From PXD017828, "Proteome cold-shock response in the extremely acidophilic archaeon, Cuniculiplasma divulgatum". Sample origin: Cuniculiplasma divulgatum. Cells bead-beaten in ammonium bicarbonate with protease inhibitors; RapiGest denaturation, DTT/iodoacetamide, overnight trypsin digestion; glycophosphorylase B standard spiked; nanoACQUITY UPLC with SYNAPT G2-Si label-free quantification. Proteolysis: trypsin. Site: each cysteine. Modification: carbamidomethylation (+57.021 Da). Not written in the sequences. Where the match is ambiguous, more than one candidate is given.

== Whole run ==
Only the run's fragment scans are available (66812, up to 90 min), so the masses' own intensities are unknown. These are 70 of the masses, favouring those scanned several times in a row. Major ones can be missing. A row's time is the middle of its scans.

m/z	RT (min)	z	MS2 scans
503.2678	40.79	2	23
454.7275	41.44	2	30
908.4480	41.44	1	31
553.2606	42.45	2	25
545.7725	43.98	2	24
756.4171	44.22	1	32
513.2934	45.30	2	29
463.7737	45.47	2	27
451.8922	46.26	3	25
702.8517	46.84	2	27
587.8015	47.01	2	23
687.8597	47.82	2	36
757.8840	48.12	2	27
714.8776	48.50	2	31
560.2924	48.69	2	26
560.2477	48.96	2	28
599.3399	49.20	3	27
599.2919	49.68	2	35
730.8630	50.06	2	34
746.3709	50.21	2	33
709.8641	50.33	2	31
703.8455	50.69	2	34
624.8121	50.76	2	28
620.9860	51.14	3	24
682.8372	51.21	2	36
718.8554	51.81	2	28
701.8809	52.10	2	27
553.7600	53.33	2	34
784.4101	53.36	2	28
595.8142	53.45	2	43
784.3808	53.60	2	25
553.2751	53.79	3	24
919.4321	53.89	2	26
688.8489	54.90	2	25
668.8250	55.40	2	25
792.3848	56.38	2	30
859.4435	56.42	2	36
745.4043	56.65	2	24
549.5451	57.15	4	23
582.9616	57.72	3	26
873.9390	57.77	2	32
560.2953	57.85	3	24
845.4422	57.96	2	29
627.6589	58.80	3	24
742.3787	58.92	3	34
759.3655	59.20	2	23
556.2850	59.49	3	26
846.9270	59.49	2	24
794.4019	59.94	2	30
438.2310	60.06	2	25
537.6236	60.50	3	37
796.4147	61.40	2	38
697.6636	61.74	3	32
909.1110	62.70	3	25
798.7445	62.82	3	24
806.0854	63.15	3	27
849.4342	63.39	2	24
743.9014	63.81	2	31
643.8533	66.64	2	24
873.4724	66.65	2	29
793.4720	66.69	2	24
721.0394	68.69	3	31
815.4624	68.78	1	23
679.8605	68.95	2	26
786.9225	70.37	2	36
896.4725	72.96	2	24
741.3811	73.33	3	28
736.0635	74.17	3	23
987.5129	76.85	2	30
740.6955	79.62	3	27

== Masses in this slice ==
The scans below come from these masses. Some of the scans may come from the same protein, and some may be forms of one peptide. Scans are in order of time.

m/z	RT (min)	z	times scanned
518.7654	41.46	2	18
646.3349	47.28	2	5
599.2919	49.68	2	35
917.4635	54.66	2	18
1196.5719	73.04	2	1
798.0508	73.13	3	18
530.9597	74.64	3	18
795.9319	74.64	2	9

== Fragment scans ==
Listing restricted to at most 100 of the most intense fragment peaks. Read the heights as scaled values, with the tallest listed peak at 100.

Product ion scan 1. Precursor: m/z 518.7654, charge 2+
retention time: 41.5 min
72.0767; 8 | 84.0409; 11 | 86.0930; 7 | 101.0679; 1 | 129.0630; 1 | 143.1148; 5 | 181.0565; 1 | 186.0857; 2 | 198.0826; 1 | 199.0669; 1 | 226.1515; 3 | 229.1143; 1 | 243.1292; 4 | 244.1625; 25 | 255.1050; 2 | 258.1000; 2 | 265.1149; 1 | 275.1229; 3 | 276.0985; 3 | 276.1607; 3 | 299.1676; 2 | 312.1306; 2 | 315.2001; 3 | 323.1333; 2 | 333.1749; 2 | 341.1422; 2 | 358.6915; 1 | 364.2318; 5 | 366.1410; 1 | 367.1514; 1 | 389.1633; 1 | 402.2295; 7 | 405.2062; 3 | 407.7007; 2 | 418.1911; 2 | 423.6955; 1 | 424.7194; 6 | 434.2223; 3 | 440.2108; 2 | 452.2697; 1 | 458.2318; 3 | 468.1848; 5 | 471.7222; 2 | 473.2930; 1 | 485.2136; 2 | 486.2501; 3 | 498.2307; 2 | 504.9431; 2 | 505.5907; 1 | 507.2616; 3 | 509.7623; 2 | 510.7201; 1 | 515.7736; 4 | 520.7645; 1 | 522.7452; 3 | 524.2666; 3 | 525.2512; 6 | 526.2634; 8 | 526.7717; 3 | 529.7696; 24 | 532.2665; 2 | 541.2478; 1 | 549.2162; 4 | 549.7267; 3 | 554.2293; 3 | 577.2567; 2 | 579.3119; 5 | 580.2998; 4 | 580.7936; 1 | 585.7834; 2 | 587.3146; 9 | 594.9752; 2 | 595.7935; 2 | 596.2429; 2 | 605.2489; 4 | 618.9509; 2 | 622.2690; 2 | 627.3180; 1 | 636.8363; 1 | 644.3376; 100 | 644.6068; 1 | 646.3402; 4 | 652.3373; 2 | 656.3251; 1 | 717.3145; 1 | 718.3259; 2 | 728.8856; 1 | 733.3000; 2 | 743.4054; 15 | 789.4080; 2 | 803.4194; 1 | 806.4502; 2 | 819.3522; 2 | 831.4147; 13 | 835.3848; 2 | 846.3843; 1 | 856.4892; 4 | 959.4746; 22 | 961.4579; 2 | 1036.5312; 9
Annotated peaks: {"276.16": "y2 +EK", "333.17": "y3 +G", "579.31": "y5 +VF", "806.45": "y7 +QV", "458.23": "b4", "789.41": "y7-NH3", "341.14": "b3-H2O", "440.21": "b4-H2O", "509.76": "precursor-H2O++"}
What it could be:
1. ETQVVFGEK (confidence 90%)

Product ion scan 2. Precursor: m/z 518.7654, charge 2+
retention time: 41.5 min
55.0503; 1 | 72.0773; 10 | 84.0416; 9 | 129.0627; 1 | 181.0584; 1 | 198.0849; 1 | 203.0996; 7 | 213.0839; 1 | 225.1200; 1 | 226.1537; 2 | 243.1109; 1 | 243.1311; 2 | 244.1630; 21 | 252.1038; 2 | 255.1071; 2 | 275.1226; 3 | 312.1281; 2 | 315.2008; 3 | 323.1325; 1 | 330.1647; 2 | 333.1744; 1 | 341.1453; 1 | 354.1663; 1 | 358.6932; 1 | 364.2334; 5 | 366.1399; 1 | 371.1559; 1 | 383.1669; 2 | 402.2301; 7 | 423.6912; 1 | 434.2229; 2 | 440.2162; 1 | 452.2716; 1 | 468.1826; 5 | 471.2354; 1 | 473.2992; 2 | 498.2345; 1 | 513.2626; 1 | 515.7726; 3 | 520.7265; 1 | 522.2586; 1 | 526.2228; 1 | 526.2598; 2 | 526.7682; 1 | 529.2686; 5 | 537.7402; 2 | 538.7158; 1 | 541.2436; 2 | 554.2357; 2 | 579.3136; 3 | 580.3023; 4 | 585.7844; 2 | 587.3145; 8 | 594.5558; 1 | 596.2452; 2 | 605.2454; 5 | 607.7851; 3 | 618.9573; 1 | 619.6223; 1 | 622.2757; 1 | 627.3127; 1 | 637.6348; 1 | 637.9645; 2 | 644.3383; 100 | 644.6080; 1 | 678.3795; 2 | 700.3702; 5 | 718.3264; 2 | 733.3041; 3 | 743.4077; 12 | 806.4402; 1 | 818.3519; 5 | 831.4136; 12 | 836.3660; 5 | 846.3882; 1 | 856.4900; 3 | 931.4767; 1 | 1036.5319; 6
Same precursor as scan 1 and at about the same time. The peaks in common include that scan's y3, y5 and y7.
Annotated peaks: {"333.17": "y3 +GEK", "579.31": "y5 +VF", "678.38": "y6 +V", "806.44": "y7 +Q", "213.08": "b2-H2O", "341.15": "b3-H2O", "440.22": "b4-H2O", "203.10": "a2", "1036.53": "precursor"}
What it could be:
1. ETQVVFGEK (confidence 90%)

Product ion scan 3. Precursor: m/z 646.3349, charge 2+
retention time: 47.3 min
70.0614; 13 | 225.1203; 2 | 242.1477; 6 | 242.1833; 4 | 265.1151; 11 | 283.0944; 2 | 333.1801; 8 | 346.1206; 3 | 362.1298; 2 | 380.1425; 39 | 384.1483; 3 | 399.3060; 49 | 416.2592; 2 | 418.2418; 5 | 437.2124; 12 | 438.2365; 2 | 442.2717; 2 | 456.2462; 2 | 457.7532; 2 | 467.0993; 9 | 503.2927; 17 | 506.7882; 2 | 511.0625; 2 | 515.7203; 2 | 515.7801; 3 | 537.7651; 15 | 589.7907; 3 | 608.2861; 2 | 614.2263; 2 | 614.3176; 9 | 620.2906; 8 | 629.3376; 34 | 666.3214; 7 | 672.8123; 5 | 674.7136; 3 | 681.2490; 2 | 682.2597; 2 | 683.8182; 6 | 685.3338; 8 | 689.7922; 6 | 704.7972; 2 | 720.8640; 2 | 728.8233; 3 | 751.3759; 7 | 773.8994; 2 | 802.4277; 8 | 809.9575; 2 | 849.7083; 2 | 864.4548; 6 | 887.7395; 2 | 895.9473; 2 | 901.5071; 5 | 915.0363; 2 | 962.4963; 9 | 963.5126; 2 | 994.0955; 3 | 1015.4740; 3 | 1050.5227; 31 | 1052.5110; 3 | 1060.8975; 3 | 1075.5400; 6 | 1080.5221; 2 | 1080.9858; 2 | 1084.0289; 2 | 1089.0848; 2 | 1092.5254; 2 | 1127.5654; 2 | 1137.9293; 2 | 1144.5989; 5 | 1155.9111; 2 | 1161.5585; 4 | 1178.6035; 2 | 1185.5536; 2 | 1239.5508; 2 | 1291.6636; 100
Annotated peaks: {"751.38": "y6", "864.45": "y7 +L", "1050.52": "y9 +GE", "1178.60": "y10 +Q", "589.79": "y10++", "242.15": "b2 +LQ", "1161.56": "y10-NH3", "225.12": "b2-NH3", "1291.66": "precursor"}
What it could be:
1. LQGELAYVNER (confidence 90%)

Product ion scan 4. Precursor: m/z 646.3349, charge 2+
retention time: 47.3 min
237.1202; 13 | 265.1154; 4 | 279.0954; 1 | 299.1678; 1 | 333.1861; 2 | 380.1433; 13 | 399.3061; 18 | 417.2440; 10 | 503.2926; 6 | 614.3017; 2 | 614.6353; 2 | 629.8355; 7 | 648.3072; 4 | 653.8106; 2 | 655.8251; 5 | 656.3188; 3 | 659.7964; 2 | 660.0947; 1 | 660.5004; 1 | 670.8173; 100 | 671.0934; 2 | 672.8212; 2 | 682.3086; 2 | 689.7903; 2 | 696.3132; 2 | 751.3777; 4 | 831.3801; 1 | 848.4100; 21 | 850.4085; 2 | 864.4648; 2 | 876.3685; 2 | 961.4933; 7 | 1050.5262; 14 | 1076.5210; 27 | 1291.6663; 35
The same precursor as scan 3 and at about the same time. Recurring here: scan 3's y6, y7 and y9.
Annotated peaks: {"751.38": "y6", "864.46": "y7 +L", "1050.53": "y9 +GE", "299.17": "b3 +LQG", "1291.67": "precursor"}
What it could be:
1. LQGELAYVNER (confidence 90%)

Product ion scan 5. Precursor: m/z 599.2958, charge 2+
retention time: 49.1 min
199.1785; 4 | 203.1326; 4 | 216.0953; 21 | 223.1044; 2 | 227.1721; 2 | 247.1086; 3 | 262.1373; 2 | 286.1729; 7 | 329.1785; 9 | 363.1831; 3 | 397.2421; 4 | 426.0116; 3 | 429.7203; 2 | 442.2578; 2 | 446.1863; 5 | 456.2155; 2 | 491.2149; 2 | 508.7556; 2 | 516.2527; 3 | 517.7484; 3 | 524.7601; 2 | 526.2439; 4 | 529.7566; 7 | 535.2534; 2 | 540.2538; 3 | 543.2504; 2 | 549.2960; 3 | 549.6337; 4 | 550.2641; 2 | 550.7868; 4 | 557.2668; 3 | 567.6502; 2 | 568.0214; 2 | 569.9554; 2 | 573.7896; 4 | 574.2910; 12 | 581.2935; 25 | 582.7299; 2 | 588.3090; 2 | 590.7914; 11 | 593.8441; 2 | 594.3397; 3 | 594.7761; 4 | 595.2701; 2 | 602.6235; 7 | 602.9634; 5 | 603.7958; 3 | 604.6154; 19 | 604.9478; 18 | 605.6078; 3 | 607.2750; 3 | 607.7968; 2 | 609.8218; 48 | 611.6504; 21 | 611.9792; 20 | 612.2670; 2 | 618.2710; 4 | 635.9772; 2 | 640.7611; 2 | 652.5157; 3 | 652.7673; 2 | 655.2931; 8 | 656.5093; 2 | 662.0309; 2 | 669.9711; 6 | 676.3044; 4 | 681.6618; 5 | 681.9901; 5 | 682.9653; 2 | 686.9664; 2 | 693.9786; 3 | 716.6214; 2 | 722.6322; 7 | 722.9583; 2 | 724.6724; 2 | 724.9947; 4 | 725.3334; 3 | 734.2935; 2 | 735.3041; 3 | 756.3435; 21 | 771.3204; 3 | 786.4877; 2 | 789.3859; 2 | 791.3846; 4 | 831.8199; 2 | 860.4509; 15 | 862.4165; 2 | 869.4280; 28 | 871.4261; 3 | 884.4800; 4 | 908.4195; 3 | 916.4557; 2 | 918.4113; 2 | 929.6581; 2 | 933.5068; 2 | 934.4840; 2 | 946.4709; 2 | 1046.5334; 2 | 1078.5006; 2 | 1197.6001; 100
Annotated peaks: {"262.14": "y2 +DK", "363.18": "y3 +T", "526.24": "y4 +Y", "655.29": "y5 +E", "756.34": "y6 +T", "869.43": "y7 +I", "216.10": "b2 +TN", "329.18": "b3 +I", "442.26": "b4 +I", "540.25": "y9-NH3++", "590.79": "precursor-NH3++"}
What it could be:
1. TNIITEYTDK (confidence 90%)

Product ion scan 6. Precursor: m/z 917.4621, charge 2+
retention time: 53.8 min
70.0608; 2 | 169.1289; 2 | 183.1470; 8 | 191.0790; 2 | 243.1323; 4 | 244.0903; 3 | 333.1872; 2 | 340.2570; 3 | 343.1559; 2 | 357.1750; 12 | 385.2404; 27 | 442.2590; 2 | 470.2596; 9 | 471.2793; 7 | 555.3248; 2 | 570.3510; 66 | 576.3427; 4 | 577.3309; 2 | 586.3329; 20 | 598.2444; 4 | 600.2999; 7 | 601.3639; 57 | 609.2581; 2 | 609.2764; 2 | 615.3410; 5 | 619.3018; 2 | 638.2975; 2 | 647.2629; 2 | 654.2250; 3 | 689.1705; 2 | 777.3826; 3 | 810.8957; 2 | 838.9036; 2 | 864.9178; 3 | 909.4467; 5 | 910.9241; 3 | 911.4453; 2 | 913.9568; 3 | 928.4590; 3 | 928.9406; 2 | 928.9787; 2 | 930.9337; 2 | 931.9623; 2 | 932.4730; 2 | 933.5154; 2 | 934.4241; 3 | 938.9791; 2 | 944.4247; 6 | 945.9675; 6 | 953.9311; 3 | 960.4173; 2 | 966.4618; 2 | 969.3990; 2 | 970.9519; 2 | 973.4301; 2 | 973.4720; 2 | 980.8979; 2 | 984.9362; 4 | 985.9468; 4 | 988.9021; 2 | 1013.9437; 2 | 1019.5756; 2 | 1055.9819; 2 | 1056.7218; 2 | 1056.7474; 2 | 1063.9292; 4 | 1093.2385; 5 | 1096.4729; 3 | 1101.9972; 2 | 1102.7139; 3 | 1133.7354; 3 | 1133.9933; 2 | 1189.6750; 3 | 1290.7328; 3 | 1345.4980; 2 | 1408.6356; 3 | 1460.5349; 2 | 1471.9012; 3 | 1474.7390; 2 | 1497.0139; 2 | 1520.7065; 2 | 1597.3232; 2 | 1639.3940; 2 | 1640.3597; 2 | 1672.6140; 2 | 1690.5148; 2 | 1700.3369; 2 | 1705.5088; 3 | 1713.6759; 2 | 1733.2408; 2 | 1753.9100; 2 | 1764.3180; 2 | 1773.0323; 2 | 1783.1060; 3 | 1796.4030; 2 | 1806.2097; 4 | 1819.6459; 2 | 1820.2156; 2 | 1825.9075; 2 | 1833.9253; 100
Annotated peaks: {"1019.58": "y10", "1189.68": "y12 +GL", "1290.73": "y13 +T", "244.09": "b3 +GDA", "586.33": "y12-H2O++", "1833.93": "precursor"}
What it could be:
1. GDADNATGLQSAITTSALK (confidence 60%)

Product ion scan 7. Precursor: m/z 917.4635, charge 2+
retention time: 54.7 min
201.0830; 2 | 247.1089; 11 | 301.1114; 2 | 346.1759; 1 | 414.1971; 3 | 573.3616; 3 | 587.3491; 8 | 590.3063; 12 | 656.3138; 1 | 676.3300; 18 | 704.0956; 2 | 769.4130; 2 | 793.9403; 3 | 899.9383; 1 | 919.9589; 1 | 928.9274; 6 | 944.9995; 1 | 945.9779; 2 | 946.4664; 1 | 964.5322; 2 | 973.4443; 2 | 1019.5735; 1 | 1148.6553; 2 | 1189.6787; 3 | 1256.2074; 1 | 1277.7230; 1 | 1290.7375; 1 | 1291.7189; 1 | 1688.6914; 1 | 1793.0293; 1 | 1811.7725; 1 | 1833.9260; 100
Annotated peaks: {"1019.57": "y10", "1189.68": "y12 +GL", "1290.74": "y13 +T", "1833.93": "precursor"}
What it could be:
1. GDADNATGLQSAITTSALK (confidence 60%)

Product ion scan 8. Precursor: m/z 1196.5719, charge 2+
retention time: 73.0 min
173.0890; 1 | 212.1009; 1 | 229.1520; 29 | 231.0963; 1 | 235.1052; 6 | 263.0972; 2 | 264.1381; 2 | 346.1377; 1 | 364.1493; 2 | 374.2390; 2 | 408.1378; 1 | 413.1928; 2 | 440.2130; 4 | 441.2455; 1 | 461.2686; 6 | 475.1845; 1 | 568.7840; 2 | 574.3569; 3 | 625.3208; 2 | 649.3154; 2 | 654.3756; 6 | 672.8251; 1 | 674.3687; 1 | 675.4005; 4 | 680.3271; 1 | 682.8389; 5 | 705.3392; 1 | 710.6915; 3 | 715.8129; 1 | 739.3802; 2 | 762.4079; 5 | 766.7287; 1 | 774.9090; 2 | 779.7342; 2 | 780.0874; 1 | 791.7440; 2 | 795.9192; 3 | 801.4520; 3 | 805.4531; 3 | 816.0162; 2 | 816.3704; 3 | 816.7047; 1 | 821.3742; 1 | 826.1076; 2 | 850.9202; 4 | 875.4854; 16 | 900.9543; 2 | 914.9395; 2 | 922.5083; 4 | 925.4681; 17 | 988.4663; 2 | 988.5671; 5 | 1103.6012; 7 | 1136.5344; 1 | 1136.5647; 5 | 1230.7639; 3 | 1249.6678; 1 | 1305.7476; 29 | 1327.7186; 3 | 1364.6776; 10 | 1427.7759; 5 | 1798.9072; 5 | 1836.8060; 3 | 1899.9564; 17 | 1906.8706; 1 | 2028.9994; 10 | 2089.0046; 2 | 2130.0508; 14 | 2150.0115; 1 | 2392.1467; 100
Annotated peaks: {"922.51": "y8", "1798.91": "y16", "1899.96": "y17 +T", "2029.00": "y18 +E", "2130.05": "y19 +T", "364.15": "b3 +DFT", "346.14": "b3-H2O", "475.18": "b4-H2O", "235.11": "a2", "2392.15": "precursor"}
What it could be:
1. DFTETVDNFDSAKPGDLVFFK (confidence 90%)

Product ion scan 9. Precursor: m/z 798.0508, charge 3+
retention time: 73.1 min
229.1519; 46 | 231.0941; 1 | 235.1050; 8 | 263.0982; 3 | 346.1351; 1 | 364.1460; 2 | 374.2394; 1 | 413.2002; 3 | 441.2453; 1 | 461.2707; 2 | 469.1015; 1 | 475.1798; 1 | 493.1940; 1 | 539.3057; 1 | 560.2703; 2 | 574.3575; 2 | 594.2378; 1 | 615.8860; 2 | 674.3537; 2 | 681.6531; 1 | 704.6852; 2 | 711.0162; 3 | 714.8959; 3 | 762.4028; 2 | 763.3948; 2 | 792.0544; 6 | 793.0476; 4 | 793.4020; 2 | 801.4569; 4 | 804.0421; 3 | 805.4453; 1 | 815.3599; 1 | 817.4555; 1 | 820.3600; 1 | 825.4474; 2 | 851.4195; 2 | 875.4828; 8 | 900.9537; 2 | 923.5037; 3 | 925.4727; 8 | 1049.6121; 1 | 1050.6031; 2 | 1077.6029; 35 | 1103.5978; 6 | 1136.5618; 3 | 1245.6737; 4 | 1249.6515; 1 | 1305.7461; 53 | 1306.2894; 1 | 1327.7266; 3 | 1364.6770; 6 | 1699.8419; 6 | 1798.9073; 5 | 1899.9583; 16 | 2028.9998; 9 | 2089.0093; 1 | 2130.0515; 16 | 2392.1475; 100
The same neutral mass as scan 8, at another charge and at about the same time. Shared peaks include scan 8's b3, y16, y17, y18 and y19.
Annotated peaks: {"441.25": "y3 +FFK", "825.45": "y7", "1050.60": "y9 +KP", "1699.84": "y15", "1798.91": "y16 +V", "1899.96": "y17 +T", "2029.00": "y18 +E", "2130.05": "y19 +T", "263.10": "b2 +DF", "364.15": "b3 +T", "493.19": "b4 +E", "594.24": "b5 +T", "346.14": "b3-H2O", "475.18": "b4-H2O", "235.11": "a2", "792.05": "precursor-H2O+++", "2392.15": "precursor"}
What it could be:
1. DFTETVDNFDSAKPGDLVFFK (confidence 90%)

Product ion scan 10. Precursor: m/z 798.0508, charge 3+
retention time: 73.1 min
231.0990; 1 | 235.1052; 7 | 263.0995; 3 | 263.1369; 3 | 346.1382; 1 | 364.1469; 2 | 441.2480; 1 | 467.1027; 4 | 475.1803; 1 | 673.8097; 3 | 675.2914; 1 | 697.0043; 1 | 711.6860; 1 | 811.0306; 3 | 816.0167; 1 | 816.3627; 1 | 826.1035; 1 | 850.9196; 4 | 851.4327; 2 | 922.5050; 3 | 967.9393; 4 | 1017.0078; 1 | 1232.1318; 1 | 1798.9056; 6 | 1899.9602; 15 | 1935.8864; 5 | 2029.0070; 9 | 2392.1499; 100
Same precursor as scan 9 and at about the same time. The peaks in common include scan 9's b2, b3, y3, y16, y17 and y18.
Annotated peaks: {"441.25": "y3 +FFK", "922.51": "y8", "1798.91": "y16", "1899.96": "y17 +T", "2029.01": "y18 +E", "263.10": "b2 +DF", "364.15": "b3 +T", "346.14": "b3-H2O", "475.18": "b4-H2O", "675.29": "b6-H2O", "967.94": "b18-NH3++", "235.11": "a2", "2392.15": "precursor"}
What it could be:
1. DFTETVDNFDSAKPGDLVFFK (confidence 90%)

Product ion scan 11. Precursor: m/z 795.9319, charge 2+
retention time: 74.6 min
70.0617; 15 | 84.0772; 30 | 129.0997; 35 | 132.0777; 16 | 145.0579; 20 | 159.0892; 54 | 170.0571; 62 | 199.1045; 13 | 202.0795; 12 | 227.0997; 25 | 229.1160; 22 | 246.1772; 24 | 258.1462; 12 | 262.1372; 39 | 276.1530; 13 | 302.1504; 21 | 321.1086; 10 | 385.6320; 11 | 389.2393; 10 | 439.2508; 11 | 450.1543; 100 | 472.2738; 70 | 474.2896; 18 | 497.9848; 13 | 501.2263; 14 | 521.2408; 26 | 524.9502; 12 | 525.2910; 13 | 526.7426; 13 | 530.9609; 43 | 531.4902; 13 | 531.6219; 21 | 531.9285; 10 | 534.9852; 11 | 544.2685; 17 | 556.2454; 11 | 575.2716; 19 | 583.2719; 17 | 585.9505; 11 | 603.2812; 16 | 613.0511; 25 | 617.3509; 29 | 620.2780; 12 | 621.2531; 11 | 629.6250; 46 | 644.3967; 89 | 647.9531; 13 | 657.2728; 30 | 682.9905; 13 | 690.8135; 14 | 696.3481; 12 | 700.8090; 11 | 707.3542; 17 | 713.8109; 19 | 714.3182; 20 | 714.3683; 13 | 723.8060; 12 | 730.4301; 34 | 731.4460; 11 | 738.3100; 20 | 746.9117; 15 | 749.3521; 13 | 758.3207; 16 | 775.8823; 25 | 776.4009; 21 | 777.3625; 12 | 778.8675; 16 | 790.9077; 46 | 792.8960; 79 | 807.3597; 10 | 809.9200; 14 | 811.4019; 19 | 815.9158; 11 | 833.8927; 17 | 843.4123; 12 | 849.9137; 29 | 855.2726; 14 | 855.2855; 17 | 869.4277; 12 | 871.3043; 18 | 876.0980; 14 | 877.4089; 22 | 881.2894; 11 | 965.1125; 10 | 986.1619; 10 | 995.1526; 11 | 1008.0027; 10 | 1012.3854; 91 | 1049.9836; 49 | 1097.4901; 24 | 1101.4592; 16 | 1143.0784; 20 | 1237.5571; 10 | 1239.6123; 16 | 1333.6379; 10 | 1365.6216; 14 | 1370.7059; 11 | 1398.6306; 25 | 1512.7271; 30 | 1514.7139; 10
Annotated peaks: {"276.15": "y2 +EK", "389.24": "y3 +L", "617.35": "y5 +DL", "730.43": "y6 +L", "439.25": "y7++ +F", "714.37": "b6", "258.15": "y2-H2O", "583.27": "b5-H2O", "696.35": "b6-H2O", "843.41": "b7-H2O"}
What it could be:
1. EIKDDLFLDLLEK (confidence 90%)

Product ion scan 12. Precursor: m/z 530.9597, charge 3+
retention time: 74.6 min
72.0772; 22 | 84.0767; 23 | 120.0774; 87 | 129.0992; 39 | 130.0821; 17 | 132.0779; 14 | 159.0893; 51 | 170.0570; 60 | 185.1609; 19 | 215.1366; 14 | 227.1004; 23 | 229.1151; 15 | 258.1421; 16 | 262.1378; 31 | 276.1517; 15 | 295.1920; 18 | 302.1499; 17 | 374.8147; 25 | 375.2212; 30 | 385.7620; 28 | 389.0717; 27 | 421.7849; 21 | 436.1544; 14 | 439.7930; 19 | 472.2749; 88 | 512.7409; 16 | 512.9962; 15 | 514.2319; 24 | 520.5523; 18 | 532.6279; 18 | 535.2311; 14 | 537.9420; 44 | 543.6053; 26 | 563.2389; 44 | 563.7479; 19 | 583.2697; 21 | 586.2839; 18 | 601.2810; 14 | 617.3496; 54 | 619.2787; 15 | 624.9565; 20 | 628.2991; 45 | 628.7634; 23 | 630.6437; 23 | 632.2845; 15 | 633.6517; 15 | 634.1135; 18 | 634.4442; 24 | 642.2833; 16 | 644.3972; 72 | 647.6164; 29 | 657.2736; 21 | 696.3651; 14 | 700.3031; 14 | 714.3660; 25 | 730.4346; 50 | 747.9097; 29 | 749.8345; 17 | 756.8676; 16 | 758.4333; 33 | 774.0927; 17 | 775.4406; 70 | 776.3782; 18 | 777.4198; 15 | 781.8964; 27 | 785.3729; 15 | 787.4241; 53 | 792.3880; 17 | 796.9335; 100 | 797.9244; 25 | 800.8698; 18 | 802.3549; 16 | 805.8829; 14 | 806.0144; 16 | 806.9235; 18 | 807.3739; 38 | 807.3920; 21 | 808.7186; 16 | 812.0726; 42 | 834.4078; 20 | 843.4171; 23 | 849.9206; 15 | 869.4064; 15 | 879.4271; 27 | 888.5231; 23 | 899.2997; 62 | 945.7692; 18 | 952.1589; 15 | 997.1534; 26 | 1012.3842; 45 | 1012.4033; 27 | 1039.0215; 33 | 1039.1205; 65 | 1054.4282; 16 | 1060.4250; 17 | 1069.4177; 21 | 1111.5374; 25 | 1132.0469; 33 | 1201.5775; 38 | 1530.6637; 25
The same neutral mass as scan 11, in a different charge state and at about the same time. Recurring here: scan 11's b6, y2, y5 and y6.
Annotated peaks: {"276.15": "y2 +EK", "617.35": "y5 +DLL", "730.43": "y6 +L", "601.28": "b5", "714.37": "b6 +L", "258.14": "y2-H2O", "583.27": "b5-H2O", "843.42": "b7-H2O", "215.14": "a2"}
What it could be:
1. EIKDDLFLDLLEK (confidence 90%)

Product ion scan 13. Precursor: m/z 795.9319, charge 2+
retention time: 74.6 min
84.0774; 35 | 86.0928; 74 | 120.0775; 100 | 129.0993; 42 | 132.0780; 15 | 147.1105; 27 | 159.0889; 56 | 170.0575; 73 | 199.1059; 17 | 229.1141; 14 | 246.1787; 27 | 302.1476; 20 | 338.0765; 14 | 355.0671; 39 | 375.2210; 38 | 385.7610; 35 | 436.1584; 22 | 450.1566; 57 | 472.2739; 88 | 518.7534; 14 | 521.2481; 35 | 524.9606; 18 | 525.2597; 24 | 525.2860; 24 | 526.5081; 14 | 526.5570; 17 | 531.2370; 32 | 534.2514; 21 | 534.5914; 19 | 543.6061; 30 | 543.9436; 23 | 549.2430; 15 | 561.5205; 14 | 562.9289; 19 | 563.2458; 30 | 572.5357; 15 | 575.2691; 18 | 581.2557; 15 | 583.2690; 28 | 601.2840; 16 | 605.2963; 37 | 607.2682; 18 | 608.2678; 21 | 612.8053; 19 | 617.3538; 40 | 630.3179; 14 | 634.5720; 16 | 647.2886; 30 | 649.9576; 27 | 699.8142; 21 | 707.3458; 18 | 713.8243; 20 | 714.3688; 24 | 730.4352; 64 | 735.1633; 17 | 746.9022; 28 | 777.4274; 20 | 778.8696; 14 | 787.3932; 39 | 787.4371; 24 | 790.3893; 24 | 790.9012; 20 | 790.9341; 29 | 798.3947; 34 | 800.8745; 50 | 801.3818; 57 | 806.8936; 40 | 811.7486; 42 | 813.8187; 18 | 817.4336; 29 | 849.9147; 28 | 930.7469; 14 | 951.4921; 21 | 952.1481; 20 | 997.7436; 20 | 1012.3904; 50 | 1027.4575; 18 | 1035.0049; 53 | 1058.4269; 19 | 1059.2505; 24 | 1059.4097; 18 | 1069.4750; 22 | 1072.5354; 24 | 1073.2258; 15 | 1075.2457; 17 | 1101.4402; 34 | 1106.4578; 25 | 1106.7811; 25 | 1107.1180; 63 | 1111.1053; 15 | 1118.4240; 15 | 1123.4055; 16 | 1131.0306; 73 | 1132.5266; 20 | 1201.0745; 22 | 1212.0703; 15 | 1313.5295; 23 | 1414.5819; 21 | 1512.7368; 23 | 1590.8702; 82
The same precursor as scan 11 and at about the same time. The peaks in common include that scan's b6, y5 and y6.
Annotated peaks: {"147.11": "y1 +K", "617.35": "y5", "730.44": "y6 +L", "601.28": "b5", "714.37": "b6 +L", "583.27": "b5-H2O", "1590.87": "precursor"}
What it could be:
1. EIKDDLFLDLLEK (confidence 90%)

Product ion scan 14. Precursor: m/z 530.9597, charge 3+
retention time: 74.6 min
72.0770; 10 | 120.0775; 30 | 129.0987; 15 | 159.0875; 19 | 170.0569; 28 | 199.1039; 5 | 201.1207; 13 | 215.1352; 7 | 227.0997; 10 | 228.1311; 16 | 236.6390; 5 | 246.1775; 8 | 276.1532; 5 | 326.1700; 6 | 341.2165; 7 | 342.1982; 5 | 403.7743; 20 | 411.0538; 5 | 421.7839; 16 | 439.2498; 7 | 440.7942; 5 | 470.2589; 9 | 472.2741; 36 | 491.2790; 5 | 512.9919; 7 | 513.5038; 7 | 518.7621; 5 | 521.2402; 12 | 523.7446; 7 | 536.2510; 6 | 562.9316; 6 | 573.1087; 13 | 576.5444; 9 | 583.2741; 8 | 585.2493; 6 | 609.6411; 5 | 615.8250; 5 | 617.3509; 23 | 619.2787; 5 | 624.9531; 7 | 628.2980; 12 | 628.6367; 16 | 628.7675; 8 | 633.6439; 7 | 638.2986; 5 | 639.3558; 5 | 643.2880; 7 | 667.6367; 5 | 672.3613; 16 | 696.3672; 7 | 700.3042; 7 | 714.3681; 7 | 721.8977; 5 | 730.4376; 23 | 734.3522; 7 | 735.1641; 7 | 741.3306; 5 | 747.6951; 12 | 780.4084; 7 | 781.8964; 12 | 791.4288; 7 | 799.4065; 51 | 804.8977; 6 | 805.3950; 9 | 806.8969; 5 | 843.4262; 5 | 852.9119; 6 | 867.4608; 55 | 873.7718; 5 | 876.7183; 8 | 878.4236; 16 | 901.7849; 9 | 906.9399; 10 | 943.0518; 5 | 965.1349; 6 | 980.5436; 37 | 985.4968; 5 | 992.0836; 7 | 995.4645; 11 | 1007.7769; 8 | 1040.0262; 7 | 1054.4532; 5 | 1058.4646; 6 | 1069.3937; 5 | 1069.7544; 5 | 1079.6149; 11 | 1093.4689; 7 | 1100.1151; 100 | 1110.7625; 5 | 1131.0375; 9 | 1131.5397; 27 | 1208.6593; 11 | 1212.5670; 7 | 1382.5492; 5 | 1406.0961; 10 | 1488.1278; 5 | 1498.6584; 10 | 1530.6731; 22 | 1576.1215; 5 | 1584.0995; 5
Same precursor as scan 12 and at about the same time. Recurring here: scan 12's b6, y2, y5 and y6.
Annotated peaks: {"276.15": "y2 +EK", "617.35": "y5 +DLL", "730.44": "y6 +L", "439.25": "y7++ +F", "714.37": "b6", "583.27": "b5-H2O", "696.37": "b6-H2O", "843.43": "b7-H2O", "215.14": "a2"}
What it could be:
1. EIKDDLFLDLLEK (confidence 90%)

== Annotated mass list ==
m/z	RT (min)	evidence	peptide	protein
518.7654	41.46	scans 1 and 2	ETQVVFGEK	Dipeptidyl-peptidase VI (A0A1R4A901)
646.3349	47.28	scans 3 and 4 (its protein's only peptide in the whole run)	LQGELAYVNER	Uncharacterized protein (A0A1N5WWP1) (rests on one peptide)
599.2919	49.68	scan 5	TNIITEYTDK	Dipeptidyl-peptidase VI (A0A1R4A901)
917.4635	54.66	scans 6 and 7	GDADNATGLQSAITTSALK (uncertain)	Uncharacterized protein (A0A1N5WIA0), if the peptide is right
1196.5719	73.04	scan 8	DFTETVDNFDSAKPGDLVFFK	Dipeptidyl-peptidase VI (A0A1R4A901)
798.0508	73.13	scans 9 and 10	DFTETVDNFDSAKPGDLVFFK	Dipeptidyl-peptidase VI (A0A1R4A901)
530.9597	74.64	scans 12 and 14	EIKDDLFLDLLEK	Uncharacterized protein (A0A1N5WIA0)
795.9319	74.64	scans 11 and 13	EIKDDLFLDLLEK	Uncharacterized protein (A0A1N5WIA0)

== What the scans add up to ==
- Scans 1, 2, 5, 8, 9 and 10: 3 peptides of Dipeptidyl-peptidase VI (CPM_1645, A0A1R4A901). These scans cover residues 22-30, 55-64 and 158-178 of its 229 residues.